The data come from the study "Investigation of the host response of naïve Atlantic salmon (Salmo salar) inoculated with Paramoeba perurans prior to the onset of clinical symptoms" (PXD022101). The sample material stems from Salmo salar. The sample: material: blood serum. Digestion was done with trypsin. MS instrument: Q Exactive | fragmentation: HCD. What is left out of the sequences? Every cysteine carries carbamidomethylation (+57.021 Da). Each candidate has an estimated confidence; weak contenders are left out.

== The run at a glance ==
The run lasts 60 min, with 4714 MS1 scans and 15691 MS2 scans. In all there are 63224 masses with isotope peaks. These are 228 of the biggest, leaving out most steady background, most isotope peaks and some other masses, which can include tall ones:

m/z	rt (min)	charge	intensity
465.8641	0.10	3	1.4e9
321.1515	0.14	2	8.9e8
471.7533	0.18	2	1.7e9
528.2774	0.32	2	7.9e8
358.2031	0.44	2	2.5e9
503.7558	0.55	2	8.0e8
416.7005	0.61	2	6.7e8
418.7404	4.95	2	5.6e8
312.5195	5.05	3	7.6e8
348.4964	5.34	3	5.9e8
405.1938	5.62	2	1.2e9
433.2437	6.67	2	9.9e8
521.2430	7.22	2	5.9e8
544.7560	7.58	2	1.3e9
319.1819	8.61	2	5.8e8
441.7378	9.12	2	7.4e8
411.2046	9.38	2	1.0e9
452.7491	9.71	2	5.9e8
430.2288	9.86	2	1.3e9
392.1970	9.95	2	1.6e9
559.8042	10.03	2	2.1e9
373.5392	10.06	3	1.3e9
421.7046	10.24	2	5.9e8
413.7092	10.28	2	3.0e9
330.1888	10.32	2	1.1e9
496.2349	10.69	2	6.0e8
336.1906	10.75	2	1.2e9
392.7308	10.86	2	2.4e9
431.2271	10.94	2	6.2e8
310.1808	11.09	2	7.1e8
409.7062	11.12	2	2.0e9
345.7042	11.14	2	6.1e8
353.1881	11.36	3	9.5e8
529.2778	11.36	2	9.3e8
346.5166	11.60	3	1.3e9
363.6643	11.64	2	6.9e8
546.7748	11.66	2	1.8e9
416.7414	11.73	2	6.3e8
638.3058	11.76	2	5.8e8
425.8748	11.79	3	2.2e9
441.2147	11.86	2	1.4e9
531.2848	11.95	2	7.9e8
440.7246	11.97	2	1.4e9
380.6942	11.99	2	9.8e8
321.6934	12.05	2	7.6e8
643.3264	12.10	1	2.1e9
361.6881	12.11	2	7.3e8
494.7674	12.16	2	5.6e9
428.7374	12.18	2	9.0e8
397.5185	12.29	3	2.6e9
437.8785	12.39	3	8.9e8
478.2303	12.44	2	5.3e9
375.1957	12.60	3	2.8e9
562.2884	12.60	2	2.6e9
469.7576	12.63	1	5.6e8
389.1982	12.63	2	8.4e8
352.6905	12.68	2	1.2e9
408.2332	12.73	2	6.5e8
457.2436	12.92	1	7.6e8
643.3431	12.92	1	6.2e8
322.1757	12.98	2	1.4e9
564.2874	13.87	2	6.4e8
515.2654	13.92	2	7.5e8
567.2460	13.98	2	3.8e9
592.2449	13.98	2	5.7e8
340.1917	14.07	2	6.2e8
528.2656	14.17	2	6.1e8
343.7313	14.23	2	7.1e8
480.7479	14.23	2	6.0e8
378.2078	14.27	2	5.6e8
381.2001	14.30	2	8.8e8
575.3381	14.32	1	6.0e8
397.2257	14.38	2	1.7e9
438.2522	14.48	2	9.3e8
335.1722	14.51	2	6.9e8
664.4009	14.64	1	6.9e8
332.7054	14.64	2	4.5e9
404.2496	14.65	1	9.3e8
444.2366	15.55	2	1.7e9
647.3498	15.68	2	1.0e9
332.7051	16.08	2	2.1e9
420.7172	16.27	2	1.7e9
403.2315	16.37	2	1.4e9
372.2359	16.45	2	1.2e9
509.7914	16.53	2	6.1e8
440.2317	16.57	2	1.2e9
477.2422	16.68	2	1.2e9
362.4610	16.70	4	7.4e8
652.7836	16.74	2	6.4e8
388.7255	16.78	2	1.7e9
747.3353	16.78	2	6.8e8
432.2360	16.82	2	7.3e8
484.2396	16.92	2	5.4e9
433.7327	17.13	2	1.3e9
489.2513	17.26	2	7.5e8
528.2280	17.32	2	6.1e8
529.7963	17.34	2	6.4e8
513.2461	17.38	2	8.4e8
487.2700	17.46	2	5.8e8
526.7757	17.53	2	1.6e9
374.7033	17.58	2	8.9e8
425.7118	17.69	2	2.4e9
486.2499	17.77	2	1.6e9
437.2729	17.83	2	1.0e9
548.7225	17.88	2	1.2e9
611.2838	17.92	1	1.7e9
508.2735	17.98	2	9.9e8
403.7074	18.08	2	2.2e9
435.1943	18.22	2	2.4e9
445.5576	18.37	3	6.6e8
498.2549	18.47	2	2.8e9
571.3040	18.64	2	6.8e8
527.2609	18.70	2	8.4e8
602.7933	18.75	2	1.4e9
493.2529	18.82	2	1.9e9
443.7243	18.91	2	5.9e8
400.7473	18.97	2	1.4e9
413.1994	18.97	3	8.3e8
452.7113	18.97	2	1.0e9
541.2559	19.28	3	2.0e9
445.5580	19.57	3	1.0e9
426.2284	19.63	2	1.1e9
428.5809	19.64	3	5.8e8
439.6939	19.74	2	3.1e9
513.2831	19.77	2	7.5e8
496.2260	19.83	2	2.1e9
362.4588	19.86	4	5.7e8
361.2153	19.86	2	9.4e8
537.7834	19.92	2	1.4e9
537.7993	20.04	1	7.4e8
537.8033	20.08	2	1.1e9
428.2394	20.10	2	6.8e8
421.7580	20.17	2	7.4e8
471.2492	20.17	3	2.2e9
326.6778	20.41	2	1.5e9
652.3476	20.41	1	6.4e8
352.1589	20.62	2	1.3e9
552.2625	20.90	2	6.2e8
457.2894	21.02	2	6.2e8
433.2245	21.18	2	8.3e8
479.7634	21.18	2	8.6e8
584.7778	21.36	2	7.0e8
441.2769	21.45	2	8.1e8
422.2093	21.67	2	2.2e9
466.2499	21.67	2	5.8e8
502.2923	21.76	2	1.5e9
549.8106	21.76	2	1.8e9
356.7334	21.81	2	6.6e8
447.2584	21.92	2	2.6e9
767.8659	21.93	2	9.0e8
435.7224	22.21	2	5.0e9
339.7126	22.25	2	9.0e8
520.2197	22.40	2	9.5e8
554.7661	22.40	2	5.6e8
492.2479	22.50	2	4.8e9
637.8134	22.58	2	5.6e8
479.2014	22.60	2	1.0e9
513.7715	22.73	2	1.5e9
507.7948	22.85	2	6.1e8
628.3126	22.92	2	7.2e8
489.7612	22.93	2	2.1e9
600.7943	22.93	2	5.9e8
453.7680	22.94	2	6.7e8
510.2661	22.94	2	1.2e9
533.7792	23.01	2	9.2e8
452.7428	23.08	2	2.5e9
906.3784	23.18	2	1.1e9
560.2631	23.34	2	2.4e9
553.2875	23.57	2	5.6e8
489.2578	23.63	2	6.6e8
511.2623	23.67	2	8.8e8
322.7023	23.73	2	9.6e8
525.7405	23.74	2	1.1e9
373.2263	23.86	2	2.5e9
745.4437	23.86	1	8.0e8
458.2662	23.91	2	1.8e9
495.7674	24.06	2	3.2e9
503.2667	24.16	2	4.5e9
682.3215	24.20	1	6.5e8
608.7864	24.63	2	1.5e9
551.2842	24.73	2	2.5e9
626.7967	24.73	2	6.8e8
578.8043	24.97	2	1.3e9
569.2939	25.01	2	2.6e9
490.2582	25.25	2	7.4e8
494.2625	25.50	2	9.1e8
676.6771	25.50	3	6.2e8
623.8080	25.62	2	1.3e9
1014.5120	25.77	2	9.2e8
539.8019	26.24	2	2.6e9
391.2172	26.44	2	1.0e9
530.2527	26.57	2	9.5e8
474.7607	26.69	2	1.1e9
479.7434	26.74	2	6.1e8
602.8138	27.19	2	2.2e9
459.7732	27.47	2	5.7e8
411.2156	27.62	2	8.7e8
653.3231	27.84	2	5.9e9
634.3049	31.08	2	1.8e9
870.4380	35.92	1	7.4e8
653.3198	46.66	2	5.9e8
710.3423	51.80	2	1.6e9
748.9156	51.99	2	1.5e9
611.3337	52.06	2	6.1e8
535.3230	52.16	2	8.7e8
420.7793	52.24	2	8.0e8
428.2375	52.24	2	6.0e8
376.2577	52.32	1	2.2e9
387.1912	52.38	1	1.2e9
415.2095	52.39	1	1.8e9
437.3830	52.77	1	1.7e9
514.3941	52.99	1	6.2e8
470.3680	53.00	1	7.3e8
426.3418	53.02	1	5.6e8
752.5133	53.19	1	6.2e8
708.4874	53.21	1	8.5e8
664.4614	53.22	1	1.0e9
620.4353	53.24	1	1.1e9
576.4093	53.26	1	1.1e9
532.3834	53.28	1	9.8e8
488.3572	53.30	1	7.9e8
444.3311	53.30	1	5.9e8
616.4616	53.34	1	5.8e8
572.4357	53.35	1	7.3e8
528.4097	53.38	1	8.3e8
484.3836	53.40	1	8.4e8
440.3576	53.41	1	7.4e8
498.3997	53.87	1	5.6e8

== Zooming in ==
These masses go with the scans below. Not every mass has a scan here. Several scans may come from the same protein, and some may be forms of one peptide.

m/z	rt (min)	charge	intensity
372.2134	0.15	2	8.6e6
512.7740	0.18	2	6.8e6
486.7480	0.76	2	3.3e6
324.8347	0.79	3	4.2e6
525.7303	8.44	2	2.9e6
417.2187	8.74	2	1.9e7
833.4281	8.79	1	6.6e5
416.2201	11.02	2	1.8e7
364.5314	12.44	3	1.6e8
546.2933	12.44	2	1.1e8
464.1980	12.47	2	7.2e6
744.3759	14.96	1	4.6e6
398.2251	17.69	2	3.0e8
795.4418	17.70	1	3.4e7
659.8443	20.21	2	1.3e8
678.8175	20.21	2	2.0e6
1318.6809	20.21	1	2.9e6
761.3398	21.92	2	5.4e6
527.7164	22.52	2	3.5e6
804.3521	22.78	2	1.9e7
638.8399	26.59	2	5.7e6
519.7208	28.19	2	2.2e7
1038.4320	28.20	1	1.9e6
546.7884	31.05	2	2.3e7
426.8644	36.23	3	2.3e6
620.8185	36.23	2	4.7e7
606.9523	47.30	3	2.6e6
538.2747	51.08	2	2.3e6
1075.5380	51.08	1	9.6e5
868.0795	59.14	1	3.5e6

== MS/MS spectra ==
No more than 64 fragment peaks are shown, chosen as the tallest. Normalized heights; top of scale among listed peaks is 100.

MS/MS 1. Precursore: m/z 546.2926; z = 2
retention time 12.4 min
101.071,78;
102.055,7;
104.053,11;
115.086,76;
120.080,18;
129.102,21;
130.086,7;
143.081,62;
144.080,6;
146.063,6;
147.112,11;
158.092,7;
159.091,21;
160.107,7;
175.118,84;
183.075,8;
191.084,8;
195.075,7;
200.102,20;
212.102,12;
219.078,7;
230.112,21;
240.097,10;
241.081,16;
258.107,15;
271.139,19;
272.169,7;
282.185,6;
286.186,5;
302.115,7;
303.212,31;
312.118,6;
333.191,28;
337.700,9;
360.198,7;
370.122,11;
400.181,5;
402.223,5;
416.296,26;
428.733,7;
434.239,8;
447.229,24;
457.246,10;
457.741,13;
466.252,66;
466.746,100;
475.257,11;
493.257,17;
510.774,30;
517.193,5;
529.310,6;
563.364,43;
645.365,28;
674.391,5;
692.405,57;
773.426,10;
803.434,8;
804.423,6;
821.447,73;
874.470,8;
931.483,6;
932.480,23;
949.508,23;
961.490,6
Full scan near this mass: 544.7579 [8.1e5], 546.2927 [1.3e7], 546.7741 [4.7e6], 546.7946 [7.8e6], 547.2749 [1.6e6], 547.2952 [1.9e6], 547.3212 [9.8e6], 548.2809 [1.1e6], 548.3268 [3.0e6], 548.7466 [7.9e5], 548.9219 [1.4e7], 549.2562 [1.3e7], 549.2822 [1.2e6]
Fragment annotation: y1 +R (175.118); y2 +K (303.212); y3 +I (416.296); y4 +F (563.364); y4²⁺ (282.185); y5 +E (692.405); y6 +E (821.447); y7 +Q (949.508); y7²⁺ (475.257); y8²⁺ +A (510.774); b2 +AA (143.081); b3 +Q (271.139); b4 +E (400.181); y1-NH3 (158.092); y2-NH3 (286.186); y5-H2O (674.391); y5-H2O²⁺ (337.700); y6-H2O (803.434); y6-NH3 (804.423); y6-H2O²⁺ (402.223); y7-NH3 (932.480); y7-H2O²⁺ (466.252); y7-NH3²⁺ (466.746); a2 (115.086); internal AQ (200.102); internal QE-CO (230.112); internal QE-H2O (240.097); internal QE (258.107); imm. Q (101.071); imm. E (102.055); imm. F (120.080)
ID: AAQEEFIKR - probable, 90%
Likely also present: MSTQVVSGGAR (2+), giving b2 (219.078); y4 (360.198); y5 (447.229); y7 (645.365); y8 (773.426); y9 (874.470)

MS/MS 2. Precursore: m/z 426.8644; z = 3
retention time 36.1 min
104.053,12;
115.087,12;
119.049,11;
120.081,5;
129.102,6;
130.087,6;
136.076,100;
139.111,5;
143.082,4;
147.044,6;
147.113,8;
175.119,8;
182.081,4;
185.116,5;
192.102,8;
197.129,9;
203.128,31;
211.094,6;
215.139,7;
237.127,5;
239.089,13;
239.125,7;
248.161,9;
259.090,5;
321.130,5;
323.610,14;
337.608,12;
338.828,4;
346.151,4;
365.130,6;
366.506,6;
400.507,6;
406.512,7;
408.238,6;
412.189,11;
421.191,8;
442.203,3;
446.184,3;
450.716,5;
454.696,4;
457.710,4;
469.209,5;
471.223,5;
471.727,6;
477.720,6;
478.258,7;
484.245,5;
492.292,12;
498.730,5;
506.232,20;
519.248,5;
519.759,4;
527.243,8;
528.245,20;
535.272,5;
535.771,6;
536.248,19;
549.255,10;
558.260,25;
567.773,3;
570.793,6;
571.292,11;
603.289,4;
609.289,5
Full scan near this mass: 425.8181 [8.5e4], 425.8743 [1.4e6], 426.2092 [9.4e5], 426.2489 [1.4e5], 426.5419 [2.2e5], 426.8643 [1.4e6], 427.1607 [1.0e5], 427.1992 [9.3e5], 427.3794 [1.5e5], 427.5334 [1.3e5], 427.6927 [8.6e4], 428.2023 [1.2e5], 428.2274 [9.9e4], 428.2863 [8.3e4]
Fragment annotation: y1 +R (175.119); y4 +GFI (492.292); y7²⁺ +QE(ca)L (450.716); y8³⁺ +N (338.828); y9²⁺ +T (558.260); y7-NH3²⁺ (442.203); y8-H2O²⁺ (498.730); y9-H2O²⁺ (549.255); a2 (237.127); prec-NH3³⁺ (421.191); imm. F (120.081); imm. Y (136.076)
ID: YTNQELGFIR with a calcium ion in place of two protons (+37.947 Da); the site is not settled - unlikely, 25% / anything else - likely, 75%

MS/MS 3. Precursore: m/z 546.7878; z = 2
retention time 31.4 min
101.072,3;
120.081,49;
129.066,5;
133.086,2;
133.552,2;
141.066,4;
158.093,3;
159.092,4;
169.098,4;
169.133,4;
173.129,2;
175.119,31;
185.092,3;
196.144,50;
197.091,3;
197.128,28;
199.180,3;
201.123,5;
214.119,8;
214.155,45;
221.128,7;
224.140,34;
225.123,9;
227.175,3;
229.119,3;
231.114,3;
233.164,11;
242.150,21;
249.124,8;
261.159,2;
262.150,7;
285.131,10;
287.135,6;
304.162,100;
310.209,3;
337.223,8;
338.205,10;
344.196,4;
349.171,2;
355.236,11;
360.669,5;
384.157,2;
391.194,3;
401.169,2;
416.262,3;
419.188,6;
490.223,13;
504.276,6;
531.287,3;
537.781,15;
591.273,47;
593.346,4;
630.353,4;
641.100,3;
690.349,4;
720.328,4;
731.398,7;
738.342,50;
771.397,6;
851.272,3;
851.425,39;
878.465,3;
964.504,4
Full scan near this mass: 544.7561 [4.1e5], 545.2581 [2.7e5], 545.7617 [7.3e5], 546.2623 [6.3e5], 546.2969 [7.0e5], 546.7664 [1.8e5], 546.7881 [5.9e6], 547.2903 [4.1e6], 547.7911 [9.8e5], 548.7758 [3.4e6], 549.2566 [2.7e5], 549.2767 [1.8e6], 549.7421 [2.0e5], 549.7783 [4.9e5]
Fragment annotation: y1 +R (175.119); y2 +E (304.162); y3 +D (419.188); y4 +A (490.223); y5 +T (591.273); y6 +F (738.342); y7 +L (851.425); y8 +L (964.504); b2 +QL (242.150); b3 +L (355.236); y1-NH3 (158.093); y2-NH3 (287.135); y6-H2O (720.328); y6-H2O²⁺ (360.669); b2-H2O (224.140); b2-NH3 (225.123); b3-H2O (337.223); b3-NH3 (338.205); b7-H2O (771.397); a1 (101.072); a2 (214.155); prec-H2O²⁺ (537.781); internal LL-CO (199.180); internal FT-CO (221.128); internal LL (227.175); internal FT-H2O (231.114); internal LF-CO (233.164); internal FT (249.124); internal LF (261.159); imm. F (120.081)
ID: QLLFTADER - confident, 99%

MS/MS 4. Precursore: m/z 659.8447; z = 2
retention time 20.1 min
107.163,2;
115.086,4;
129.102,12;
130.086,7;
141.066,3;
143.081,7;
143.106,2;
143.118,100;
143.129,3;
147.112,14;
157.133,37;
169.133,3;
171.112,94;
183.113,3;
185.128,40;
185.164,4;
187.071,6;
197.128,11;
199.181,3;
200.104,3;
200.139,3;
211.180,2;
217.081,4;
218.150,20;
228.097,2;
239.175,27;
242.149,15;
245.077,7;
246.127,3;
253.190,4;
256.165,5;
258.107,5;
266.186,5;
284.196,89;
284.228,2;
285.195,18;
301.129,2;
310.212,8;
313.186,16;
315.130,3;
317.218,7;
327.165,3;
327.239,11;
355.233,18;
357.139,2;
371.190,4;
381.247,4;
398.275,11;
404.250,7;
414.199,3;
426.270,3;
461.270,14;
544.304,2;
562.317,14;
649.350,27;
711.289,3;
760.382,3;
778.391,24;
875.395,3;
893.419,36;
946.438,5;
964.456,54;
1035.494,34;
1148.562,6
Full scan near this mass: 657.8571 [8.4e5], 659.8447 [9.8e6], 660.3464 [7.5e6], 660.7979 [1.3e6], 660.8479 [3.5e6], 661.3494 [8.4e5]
Fragment annotation: y1 +K (147.112); y2 +A (218.150); y3 +V (317.218); y4 +S (404.250); y5 +G (461.270); y6 +T (562.317); y7 +S (649.350); y8 +E (778.391); y9 +D (893.419); y10 +A (964.456); y11 +A (1035.494); b2 +GI (171.112); b3 +L (284.196); b4 +A (355.233); b5 +A (426.270); y1-H2O (129.102); y1-NH3 (130.086); y2-H2O (200.139); y6-H2O (544.304); y8-H2O (760.382); y10-H2O (946.438); b3-H2O (266.186); a2 (143.118); a4 (327.239); a5 (398.275); internal AA-CO (115.086); internal AA (143.081); internal LA-CO (157.133); internal LA (185.128); internal AD (187.071); internal ES (217.081); internal DE (245.077); internal LAA (256.165); internal AAD (258.107); internal LAAD (371.190)
ID: GILAADESTGSVAK - confident, 99%

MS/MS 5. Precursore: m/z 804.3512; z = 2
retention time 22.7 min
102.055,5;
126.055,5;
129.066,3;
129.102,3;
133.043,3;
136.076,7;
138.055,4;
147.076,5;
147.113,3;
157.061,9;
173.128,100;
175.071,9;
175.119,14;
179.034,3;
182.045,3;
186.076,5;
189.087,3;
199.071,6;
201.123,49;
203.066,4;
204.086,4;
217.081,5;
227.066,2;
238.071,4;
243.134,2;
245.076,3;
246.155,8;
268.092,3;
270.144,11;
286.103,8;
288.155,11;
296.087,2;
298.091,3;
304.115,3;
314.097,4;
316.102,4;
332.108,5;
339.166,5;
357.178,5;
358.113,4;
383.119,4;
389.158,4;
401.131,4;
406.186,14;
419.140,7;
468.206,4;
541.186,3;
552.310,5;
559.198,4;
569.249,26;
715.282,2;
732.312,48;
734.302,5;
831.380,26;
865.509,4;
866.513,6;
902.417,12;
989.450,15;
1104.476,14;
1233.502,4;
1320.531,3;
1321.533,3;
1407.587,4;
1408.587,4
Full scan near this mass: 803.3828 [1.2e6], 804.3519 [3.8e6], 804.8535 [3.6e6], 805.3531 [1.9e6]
Fragment annotation: y1 +R (175.119); y2 +A (246.155); y3 +C (406.186); y4 +Y (569.249); y5 +Y (732.312); y6 +V (831.380); y7 +A (902.417); y8 +S (989.450); y9 +D (1104.476); y12 +SSE (1407.587); b2 +SL (201.123); b3 +S (288.155); y3-NH3 (389.158); y5-NH3 (715.282); b3-H2O (270.144); b4-H2O (357.178); a2 (173.128); internal SS-CO (147.076); internal SS-H2O (157.061); internal SS (175.071); internal SE-CO (189.087); internal SE-H2O (199.071); internal DS (203.066); internal SE (217.081); internal ED-H2O (227.066); internal ED (245.076); internal SSE-H2O (286.103); internal SSE (304.115); internal SED-H2O (314.097); internal SED (332.108); internal SSED (419.140); imm. E (102.055); imm. C(cam) (133.043); imm. Y (136.076); y12 13C (1408.587)
ID: SLSSEDSAVYYCAR - likely, 75% / anything else - unlikely, 25%

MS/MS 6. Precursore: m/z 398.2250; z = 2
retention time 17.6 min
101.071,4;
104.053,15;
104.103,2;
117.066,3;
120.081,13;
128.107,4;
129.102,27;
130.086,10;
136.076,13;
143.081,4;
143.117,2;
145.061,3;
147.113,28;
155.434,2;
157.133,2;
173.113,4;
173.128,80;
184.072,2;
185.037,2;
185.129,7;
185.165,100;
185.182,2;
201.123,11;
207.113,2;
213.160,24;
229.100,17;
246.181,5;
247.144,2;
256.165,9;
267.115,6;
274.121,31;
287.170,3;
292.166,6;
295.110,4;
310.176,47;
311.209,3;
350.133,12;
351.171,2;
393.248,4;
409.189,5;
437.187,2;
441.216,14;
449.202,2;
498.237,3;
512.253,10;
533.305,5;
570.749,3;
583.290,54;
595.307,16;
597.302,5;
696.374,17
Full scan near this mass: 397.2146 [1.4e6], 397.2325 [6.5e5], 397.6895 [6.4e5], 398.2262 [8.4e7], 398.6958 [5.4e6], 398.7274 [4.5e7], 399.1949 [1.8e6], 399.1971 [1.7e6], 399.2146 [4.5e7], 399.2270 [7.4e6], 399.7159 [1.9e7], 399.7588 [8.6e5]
Fragment annotation: y1 +K (147.113); y2 +Y (310.176); y3 +M (441.216); y4 +A (512.253); y5 +A (583.290); y6 +L (696.374); b2 +VL (213.160); y1-H2O (129.102); y1-NH3 (130.086); y2-H2O (292.166); a2 (185.165); internal AA (143.081); internal LA-CO (157.133); internal LA (185.129); internal LAA (256.165); internal MY-CO (267.115); internal AAM (274.121); internal MY (295.110); internal AAMY (437.187); imm. M (104.053); imm. Y (136.076)
ID: VLAAMYK - confident, 99%

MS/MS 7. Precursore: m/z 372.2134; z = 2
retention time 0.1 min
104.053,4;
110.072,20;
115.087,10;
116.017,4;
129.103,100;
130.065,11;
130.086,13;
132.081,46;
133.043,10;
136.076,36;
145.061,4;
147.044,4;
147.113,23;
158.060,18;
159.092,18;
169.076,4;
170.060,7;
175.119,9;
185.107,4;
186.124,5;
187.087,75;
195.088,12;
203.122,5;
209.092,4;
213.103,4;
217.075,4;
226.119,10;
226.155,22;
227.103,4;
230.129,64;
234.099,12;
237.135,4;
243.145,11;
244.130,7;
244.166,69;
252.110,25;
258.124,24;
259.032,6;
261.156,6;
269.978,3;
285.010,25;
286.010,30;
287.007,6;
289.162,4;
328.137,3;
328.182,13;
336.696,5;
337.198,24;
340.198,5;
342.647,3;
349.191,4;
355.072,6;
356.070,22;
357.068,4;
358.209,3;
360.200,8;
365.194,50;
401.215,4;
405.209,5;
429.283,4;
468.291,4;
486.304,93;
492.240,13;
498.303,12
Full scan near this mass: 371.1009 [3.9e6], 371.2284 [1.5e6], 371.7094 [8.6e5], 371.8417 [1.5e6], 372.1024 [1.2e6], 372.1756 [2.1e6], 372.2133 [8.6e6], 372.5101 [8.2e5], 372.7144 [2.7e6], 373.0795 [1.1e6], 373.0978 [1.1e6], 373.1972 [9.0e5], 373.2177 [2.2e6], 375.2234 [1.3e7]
Fragment annotation: y1 +K (147.113); y2 +P (244.166); y4 +GK (429.283); y5 +G (486.304); y6²⁺ +W (336.696); b2 +AW (258.124); y1-H2O (129.103); y1-NH3 (130.086); y2-H2O (226.155); y6-NH3²⁺ (328.182); a2 (230.129); internal GGK (243.145); internal GGKP (340.198); imm. W (159.092)
ID: AWGGKPK - probable, 95%

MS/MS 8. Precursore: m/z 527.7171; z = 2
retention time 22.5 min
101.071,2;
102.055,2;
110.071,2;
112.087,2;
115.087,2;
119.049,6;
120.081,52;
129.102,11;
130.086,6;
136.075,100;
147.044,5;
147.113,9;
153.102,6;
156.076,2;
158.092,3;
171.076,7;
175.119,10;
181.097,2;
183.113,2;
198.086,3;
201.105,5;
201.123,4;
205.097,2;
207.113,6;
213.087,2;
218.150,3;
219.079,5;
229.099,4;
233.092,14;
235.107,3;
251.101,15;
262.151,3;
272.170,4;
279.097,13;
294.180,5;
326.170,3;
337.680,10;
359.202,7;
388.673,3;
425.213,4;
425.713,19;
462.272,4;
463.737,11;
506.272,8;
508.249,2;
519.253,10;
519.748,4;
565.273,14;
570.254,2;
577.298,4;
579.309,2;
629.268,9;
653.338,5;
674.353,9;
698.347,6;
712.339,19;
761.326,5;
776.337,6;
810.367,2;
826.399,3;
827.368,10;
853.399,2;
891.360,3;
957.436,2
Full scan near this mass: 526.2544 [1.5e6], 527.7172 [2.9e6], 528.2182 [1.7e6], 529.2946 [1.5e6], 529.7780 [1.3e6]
Fragment annotation: y1 +R (175.119); y2 +S (262.151); y3 +Y (425.213); y5 +GM(ox) (629.268); y6 +F (776.337); y6²⁺ (388.673); y7 +D (891.360); b2 +YD (279.097); y1-NH3 (158.092); y4-CH4SO (508.249); y5-CH4SO (565.273); y6-CH4SO (712.339); y7-CH4SO (827.368); a2 (251.101); internal FG (205.097); imm. R-NH3 (112.087); imm. F (120.081); imm. Y (136.075)
ID: YDFGM(ox)YSR - confident, 99%

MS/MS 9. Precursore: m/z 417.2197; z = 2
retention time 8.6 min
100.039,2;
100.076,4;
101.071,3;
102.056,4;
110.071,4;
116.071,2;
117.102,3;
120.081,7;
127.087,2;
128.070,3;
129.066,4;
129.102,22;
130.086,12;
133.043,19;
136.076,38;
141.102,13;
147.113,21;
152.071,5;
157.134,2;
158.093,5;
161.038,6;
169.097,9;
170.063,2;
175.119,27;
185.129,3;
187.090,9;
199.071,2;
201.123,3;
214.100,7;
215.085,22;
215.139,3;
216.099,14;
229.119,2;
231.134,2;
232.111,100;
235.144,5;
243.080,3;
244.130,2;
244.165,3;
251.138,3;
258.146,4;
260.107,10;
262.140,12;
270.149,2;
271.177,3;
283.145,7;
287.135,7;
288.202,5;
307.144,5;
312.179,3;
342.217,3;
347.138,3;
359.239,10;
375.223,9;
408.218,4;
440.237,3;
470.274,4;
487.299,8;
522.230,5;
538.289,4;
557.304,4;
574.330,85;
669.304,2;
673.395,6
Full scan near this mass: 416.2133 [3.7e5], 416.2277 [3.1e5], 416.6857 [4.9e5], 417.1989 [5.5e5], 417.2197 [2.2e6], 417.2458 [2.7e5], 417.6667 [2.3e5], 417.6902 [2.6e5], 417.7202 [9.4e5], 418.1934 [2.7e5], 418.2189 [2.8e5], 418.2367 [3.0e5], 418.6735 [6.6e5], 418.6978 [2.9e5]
Fragment annotation: y1 +R (175.119); y2 +L (288.202); y3 +A (359.239); y4 +Q (487.299); y5 +S (574.330); y6 +V (673.395); b2 +CV (260.107); b3 +S (347.138); y1-NH3 (158.093); y2-NH3 (271.177); y3-NH3 (342.217); y4-NH3 (470.274); y5-NH3 (557.304); a1 (133.043); a2 (232.111); prec-H2O²⁺ (408.218); internal AL-CO (157.134); internal AL (185.129); internal SQ (216.099); internal SQA (287.135); imm. Q (101.071)
ID: CVSQALR - confident, 99%

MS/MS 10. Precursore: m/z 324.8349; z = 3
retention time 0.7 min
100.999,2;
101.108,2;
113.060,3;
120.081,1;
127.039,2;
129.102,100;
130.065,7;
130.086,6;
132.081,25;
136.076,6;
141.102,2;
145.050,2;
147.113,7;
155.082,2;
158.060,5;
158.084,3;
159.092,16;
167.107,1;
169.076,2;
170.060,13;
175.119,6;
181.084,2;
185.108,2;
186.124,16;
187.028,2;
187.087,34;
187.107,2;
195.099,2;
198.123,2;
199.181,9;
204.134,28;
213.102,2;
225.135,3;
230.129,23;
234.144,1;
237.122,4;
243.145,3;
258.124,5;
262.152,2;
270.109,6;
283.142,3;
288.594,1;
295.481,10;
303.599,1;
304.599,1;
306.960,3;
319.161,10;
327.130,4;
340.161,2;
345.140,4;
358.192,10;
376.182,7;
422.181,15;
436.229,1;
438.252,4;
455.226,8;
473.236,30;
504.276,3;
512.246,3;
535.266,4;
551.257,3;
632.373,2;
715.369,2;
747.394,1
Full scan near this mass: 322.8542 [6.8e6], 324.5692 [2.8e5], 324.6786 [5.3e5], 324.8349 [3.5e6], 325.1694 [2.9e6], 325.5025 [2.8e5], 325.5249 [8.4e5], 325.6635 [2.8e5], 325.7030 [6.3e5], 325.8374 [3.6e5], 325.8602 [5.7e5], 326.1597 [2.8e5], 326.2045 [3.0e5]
Fragment annotation: y1 +K (147.113); y2 +G (204.134); y3 +N(deam) (319.161); y4 +G (376.182); y5 +P (473.236); y5²⁺ (237.122); y8 +GGK (715.369); y8²⁺ (358.192); b2 +AW (258.124); y1-H2O (129.102); y1-NH3 (130.086); y2-H2O (186.124); y2-NH3 (187.107); a2 (230.129); internal GGK (243.145); internal PGN(deam) (270.109); internal PGN(deam)G (327.130); imm. K (101.108); imm. W (159.092)
ID: AWGGKPGN(deam)GK - confident, 99%

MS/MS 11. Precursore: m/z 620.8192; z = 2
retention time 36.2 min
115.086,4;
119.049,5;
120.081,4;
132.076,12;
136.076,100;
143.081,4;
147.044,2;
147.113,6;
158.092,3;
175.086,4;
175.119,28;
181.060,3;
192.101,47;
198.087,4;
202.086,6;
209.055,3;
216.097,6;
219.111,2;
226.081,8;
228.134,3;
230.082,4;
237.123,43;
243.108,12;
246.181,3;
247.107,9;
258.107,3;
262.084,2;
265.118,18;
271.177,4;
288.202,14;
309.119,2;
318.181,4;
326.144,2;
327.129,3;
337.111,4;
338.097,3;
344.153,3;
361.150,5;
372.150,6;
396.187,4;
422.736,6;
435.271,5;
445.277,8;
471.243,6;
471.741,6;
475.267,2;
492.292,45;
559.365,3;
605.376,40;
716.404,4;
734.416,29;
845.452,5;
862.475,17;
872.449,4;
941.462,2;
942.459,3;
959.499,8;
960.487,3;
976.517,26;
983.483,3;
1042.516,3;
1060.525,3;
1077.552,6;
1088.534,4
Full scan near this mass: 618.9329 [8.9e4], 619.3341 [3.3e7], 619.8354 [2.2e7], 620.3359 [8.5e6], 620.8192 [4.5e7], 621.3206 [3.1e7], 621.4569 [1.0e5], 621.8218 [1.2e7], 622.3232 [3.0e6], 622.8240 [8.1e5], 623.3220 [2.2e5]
Fragment annotation: y1 +R (175.119); y2 +I (288.202); y3 +F (435.271); y4 +G (492.292); y5 +L (605.376); y6 +E (734.416); y7 +Q (862.475); y8 +N (976.517); b2 +YT (265.118); y1-NH3 (158.092); y2-NH3 (271.177); y4-NH3 (475.267); y6-H2O (716.404); y7-NH3 (845.452); y7-H2O²⁺ (422.736); y8-NH3 (959.499); b2-H2O (247.107); b3-H2O (361.150); a2 (237.123); internal TN-H2O (198.087); internal TN (216.097); internal NQ (243.108); internal QE (258.107); internal LGF (318.181); internal TNQ-H2O (326.144); internal TNQ (344.153); internal NQE (372.150); imm. F (120.081); imm. Y (136.076)
ID: YTNQELGFIR - confident, 99%

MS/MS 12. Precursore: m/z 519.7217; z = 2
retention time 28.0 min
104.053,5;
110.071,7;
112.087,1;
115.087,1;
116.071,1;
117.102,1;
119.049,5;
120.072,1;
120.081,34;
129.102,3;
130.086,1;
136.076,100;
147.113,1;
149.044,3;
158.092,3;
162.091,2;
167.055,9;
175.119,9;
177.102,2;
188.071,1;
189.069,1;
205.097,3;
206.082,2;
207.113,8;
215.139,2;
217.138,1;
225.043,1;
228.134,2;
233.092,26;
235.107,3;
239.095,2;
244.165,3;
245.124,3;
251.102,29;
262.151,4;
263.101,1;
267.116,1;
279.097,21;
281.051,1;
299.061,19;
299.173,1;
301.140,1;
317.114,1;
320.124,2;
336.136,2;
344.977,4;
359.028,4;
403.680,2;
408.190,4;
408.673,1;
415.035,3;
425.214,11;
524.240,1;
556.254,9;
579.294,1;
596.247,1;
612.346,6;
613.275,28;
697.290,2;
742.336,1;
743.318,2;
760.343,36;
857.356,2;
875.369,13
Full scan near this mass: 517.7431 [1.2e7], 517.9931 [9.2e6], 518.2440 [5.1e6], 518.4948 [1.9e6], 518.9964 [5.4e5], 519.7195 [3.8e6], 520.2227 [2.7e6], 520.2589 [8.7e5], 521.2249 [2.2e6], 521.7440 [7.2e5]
Relative to scan 8, this peptide measures about 15.99 Da lighter. Recurring here: that scan's b2, y1, y2 and y3. Moved by the same mass: that scan's y5 to 613.275, y6 to 760.343, y7 to 875.369.
Fragment annotation: y1 +R (175.119); y2 +S (262.151); y3 +Y (425.214); y4 +M (556.254); y5 +G (613.275); y6 +F (760.343); y7 +D (875.369); b2 +YD (279.097); y1-NH3 (158.092); y2-NH3 (245.124); y3-NH3 (408.190); y5-NH3 (596.247); y6-H2O (742.336); y6-NH3 (743.318); y7-H2O (857.356); a2 (251.102); internal FG-CO (177.102); internal GM (189.069); internal FG (205.097); internal DF-CO (235.107); internal DF (263.101); internal DFG (320.124); internal FGM (336.136); imm. M (104.053); imm. R-NH3 (112.087); imm. F (120.081); imm. Y (136.076)
ID: YDFGMYSR - confident, 99%

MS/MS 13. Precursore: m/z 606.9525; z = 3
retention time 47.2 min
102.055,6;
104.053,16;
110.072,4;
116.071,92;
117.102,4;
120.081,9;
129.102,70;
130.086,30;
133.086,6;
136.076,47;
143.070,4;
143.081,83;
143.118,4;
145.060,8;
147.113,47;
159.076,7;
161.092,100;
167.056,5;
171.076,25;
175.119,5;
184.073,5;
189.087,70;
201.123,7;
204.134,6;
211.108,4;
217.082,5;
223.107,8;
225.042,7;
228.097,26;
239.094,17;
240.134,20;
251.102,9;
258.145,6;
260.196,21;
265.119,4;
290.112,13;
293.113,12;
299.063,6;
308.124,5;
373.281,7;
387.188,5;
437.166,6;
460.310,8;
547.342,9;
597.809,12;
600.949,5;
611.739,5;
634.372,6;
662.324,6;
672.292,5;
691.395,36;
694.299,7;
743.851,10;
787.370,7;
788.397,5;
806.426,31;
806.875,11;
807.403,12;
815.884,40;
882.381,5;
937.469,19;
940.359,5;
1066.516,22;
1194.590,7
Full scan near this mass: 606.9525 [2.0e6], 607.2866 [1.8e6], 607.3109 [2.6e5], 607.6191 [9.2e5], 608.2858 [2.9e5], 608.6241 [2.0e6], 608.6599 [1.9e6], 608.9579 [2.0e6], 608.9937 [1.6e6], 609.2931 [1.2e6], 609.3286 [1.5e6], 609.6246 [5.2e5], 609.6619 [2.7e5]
Fragment annotation: y1 +K (147.113); y2 +I (260.196); y3 +L (373.281); y4 +S (460.310); y5 +S (547.342); y6 +S (634.372); y7 +G (691.395); y8 +D (806.426); y9 +M (937.469); y10 +E (1066.516); y11 +K (1194.590); y11²⁺ (597.809); y12²⁺ +E (662.324); y13²⁺ +Y (743.851); y14²⁺ +S (787.370); y15²⁺ +G (815.884); b2 +ST (189.087); b8 (882.381); y1-H2O (129.102); y1-NH3 (130.086); y15-H2O²⁺ (806.875); b2-H2O (171.076); b3-H2O (228.097); a2 (161.092); prec-H2O³⁺ (600.949); internal GS (145.060); internal TG (159.076); internal SL (201.123); internal SY-CO (223.107); internal EK-H2O (240.134); internal SY (251.102); internal EK (258.145); internal YE-CO (265.119); internal GSY-H2O (290.112); internal YE (293.113); internal GSY (308.124); internal EKE (387.188); internal GSYE (437.166); imm. E (102.055); imm. M (104.053); imm. Y (136.076)
ID: STGSYEKEMDGSSSLIK - confident, 99%

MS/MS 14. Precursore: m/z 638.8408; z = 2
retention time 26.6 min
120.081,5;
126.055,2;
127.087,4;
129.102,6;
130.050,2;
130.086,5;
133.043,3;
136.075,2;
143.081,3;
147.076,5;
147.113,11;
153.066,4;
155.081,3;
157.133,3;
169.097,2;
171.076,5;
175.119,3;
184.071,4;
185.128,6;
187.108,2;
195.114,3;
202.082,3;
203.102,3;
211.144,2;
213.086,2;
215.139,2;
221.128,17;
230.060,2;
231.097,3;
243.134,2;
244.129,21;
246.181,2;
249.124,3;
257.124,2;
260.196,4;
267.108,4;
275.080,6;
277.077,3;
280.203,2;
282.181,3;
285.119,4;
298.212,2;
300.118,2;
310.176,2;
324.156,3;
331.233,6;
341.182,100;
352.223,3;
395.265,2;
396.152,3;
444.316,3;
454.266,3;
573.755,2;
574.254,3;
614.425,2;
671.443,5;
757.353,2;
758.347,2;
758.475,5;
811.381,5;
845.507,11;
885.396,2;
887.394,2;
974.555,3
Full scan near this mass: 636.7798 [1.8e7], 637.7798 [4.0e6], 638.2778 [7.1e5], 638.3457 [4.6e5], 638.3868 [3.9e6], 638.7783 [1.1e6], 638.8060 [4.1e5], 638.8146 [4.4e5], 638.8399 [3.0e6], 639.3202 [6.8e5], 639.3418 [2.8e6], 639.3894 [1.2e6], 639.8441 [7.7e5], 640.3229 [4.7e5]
Fragment annotation: y1 +K (147.113); y2 +I (260.196); y3 +A (331.233); y4 +L (444.316); y6 +GL (614.425); y7 +G (671.443); y8 +S (758.475); y9 +S (845.507); y10 +E (974.555); b3 +GGS (202.082); y1-H2O (129.102); y1-NH3 (130.086); b3-H2O (184.071); b4-H2O (285.119)
ID: GGSTESSGGLLAIK - confident, 99%

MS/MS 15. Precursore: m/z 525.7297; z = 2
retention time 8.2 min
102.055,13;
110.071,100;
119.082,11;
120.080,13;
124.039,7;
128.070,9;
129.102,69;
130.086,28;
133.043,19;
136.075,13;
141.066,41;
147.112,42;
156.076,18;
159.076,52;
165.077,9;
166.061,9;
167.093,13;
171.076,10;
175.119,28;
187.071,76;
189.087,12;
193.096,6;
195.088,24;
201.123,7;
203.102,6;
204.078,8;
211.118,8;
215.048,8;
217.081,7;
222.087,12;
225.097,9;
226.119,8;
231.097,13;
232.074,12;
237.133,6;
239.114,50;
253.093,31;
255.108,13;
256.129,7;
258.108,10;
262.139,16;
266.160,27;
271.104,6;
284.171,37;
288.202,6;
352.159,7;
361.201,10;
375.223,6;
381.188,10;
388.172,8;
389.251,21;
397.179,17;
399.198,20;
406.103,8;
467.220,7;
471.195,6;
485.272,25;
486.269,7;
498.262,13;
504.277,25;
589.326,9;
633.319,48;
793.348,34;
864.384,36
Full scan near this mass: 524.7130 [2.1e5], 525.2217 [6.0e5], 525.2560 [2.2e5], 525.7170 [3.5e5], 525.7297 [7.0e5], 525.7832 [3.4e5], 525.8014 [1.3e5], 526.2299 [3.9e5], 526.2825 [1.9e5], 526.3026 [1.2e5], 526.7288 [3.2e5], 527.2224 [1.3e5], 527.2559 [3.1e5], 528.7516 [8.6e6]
Fragment annotation: y1 +R (175.119); y2 +L (288.202); y3 +T (389.251); y4 +D (504.277); y5 +E (633.319); y6 +C (793.348); y6²⁺ (397.179); y7 +A (864.384); b2 +GE (187.071); b3 +A (258.108); y4-H2O (486.269); y6-H2O²⁺ (388.172); a2 (159.076); imm. E (102.055); imm. C(cam) (133.043)
ID: GEACEDTLR - confident, 99%

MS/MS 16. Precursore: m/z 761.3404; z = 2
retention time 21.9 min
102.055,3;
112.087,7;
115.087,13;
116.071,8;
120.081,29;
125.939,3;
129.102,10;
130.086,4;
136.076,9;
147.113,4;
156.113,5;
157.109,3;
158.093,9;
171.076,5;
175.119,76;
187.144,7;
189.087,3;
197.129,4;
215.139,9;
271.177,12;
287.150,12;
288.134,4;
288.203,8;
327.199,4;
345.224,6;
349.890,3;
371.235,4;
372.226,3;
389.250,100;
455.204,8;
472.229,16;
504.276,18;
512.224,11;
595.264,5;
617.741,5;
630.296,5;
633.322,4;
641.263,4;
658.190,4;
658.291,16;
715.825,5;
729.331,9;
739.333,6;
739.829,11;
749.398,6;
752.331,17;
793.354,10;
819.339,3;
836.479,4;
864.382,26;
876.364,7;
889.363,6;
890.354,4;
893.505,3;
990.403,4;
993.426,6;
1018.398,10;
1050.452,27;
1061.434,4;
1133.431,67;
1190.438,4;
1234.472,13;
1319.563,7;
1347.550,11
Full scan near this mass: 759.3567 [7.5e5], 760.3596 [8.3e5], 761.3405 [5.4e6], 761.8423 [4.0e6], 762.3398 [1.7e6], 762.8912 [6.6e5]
Relative to scan 15, the neutral mass is about 471.22 Da heavier. Recurring here: scan 15's y1, y2, y3, y4, y5, y6 and y7. Shifted by that mass: that scan's b2 to 658.291 (b6 here), b3 to 729.331 (b7 here).
Fragment annotation: y1 +R (175.119); y2 +L (288.203); y3 +T (389.250); y4 +D (504.276); y5 +E (633.322); y6 +C (793.354); y7 +A (864.382); y8 +E (993.426); y9 +G (1050.452); b4 (472.229); b6 +GE (658.291); b7 +A (729.331); b8 +C (889.363); b9 +E (1018.398); b10 +D (1133.431); b11 +T (1234.472); b11²⁺ (617.741); b12 +L (1347.550); y1-H2O (157.109); y1-NH3 (158.093); y2-NH3 (271.177); y3-H2O (371.235); y3-NH3 (372.226); y10-NH3²⁺ (595.264); b4-NH3 (455.204); b5-NH3 (512.224); b6-NH3 (641.263); a3 (288.134); a6 (630.296); a9 (990.403); a12 (1319.563); prec-H2O²⁺ (752.331); internal TL-CO (187.144); internal TL-H2O (197.129); internal TL (215.139); imm. E (102.055); imm. R-NH3 (112.087); imm. F (120.081)
ID: (pyro)-QGFRGEACEDTLR - confident, 99%

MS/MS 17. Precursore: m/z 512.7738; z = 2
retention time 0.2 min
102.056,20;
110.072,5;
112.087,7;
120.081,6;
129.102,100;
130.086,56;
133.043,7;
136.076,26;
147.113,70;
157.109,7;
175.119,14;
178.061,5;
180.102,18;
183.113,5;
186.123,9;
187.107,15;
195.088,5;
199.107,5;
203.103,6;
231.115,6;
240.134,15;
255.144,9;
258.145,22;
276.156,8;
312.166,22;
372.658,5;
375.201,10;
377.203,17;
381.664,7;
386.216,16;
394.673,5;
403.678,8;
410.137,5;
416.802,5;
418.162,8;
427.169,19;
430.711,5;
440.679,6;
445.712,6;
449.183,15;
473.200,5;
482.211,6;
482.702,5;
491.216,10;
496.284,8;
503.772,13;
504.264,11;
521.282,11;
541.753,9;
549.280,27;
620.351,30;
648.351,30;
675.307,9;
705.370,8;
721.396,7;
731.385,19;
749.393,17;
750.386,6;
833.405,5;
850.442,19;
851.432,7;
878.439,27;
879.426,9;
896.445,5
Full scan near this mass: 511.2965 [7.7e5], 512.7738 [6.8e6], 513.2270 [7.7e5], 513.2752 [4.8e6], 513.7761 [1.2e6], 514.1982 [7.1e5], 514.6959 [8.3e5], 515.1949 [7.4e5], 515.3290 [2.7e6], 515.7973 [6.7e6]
Fragment annotation: y1 +K (147.113); y2 +E (276.156); y3 +T (377.203); b3 +RTQ (386.216); b4 +Y (549.280); b5 +V (648.351); b6 +T (749.393); b6²⁺ (375.201); b7 +E (878.439); y1-H2O (129.102); y1-NH3 (130.086); y2-H2O (258.145); b6-H2O (731.385); a4 (521.282); a5 (620.351); a6 (721.396); a7 (850.442); prec-H2O²⁺ (503.772); prec-NH3²⁺ (504.264); imm. E (102.056); imm. R-NH3 (112.087); imm. Y (136.076)
ID: RTQYVTEK - confident, 98%

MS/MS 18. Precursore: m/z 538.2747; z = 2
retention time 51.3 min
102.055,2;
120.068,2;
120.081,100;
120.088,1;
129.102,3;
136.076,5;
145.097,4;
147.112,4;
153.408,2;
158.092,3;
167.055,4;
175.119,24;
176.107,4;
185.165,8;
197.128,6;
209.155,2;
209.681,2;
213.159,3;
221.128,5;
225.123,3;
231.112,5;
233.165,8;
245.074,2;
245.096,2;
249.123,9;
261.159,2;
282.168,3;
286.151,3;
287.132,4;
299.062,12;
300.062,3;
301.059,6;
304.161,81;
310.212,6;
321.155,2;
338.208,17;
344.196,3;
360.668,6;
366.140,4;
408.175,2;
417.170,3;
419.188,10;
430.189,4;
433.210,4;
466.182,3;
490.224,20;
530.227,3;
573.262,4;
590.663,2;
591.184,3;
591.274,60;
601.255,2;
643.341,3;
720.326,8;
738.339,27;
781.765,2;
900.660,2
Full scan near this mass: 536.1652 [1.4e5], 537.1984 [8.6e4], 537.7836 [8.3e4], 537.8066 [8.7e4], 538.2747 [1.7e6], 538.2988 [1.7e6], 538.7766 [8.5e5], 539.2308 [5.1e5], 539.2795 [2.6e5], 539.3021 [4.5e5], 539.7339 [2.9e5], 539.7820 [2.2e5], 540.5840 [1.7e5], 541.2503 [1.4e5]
Compared with scan 3, this peptide measures about 17.03 Da lighter. Recurring here: scan 3's y1, y2, y3, y4, y5 and y6. Shifted by that mass: that scan's b2 to 225.123, b3 to 338.208.
Fragment annotation: y1 +R (175.119); y2 +E (304.161); y3 +D (419.188); y4 +A (490.224); y5 +T (591.274); y6 +F (738.339); b2 +(pyro)-QL (225.123); b3 +L (338.208); y1-NH3 (158.092); y2-H2O (286.151); y2-NH3 (287.132); y5-H2O (573.262); y6-H2O (720.326); y6-H2O²⁺ (360.668); a2 (197.128); a3 (310.212); internal FT-CO (221.128); internal FT-H2O (231.112); internal LF-CO (233.165); internal FT (249.123); internal LF (261.159); imm. E (102.055); imm. F (120.081)
ID: (pyro)-QLLFTADER - confident, 99%

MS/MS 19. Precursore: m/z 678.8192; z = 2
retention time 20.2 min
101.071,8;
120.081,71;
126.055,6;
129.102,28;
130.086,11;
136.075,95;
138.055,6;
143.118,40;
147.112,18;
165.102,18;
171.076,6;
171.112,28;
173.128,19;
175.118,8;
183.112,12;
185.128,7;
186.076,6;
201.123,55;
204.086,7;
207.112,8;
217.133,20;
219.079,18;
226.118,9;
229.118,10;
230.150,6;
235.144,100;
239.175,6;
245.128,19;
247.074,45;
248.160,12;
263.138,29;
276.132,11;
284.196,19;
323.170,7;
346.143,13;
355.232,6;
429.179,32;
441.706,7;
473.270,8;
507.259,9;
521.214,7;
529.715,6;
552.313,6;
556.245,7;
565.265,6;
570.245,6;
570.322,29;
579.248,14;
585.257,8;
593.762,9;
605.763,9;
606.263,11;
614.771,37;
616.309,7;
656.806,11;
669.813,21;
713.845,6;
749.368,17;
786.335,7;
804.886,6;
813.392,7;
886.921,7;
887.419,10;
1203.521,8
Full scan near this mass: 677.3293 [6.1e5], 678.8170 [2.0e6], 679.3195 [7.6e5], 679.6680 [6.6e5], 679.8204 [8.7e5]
Fragment annotation: y1 +K (147.112); y12²⁺ (593.762); b2 +GI (171.112); b3 +L (284.196); b4 +A (355.232); b6 +AD(ca) (579.248); y1-H2O (129.102); y1-NH3 (130.086); y2-NH3 (201.123); y12-NH3²⁺ (585.257); a2 (143.118); prec-H2O²⁺ (669.813)
ID: GILAADESTGSVAK + a calcium ion in place of two protons (+37.947 Da) (site open) - possible, 40% / anything else - possible, 60%

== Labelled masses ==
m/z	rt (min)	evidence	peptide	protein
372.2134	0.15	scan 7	AWGGKPK	a variant or close relative of Fructose-bisphosphate aldolase A (B5DGM7)
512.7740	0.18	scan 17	RTQYVTEK	Fructose-bisphosphate aldolase A (B5DGM7)
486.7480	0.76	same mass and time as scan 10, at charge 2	AWGGKPGN(deam)GK	Fructose-bisphosphate aldolase A (B5DGM7)
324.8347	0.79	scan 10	AWGGKPGN(deam)GK	Fructose-bisphosphate aldolase A (B5DGM7)
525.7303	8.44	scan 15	GEACEDTLR	c8a
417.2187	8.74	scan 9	CVSQALR	c8a
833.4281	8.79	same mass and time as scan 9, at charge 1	CVSQALR	c8a
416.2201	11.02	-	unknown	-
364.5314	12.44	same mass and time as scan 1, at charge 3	AAQEEFIKR	Fructose-bisphosphate aldolase A (B5DGM7)
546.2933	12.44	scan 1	AAQEEFIKR	Fructose-bisphosphate aldolase A (B5DGM7)
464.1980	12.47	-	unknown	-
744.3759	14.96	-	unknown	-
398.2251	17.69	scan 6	VLAAMYK	Fructose-bisphosphate aldolase A (B5DGM7)
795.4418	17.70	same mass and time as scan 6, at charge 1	VLAAMYK	Fructose-bisphosphate aldolase A (B5DGM7)
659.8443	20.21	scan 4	GILAADESTGSVAK	Fructose-bisphosphate aldolase A (B5DGM7)
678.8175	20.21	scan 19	GILAADESTGSVAK with a calcium ion in place of two protons (+37.947 Da); the site is not settled (only a guess)	Fructose-bisphosphate aldolase A (B5DGM7), if the peptide is right
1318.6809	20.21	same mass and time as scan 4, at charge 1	GILAADESTGSVAK	Fructose-bisphosphate aldolase A (B5DGM7)
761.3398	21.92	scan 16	(pyro)-QGFRGEACEDTLR	c8a
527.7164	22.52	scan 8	YDFGM(ox)YSR	c8a
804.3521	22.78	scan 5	SLSSEDSAVYYCAR (uncertain)	-
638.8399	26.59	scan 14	GGSTESSGGLLAIK	c8a
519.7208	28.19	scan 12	YDFGMYSR	c8a
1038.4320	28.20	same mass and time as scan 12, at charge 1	YDFGMYSR	c8a
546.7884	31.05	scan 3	QLLFTADER	a variant or close relative of Fructose-bisphosphate aldolase A (B5DGM7)
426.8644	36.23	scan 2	YTNQELGFIR + a calcium ion in place of two protons (+37.947 Da) (site open) (only a guess)	c8a, if the peptide is right
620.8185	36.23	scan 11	YTNQELGFIR	c8a
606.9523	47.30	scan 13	STGSYEKEMDGSSSLIK	c8a
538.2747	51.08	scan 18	(pyro)-QLLFTADER	a variant or close relative of Fructose-bisphosphate aldolase A (B5DGM7)
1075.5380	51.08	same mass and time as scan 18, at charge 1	(pyro)-QLLFTADER	a variant or close relative of Fructose-bisphosphate aldolase A (B5DGM7)
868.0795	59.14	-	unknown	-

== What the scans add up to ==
- Scans 1, 3, 4, 6, 7, 10, 17 and 18: 7 peptides of Fructose-bisphosphate aldolase A (B5DGM7) or of its close relatives. Scan 19 may belong here too.
- Scans 8, 9, 11, 12, 13, 14, 15 and 16: 7 peptides of Complement component C8 alpha chain (c8a, A0A1S3LZ65). These scans cover residues 140-146, 308-317, 352-359, 432-448, 456-469 and 553-565 of its 615 residues. Scan 2 may belong here too.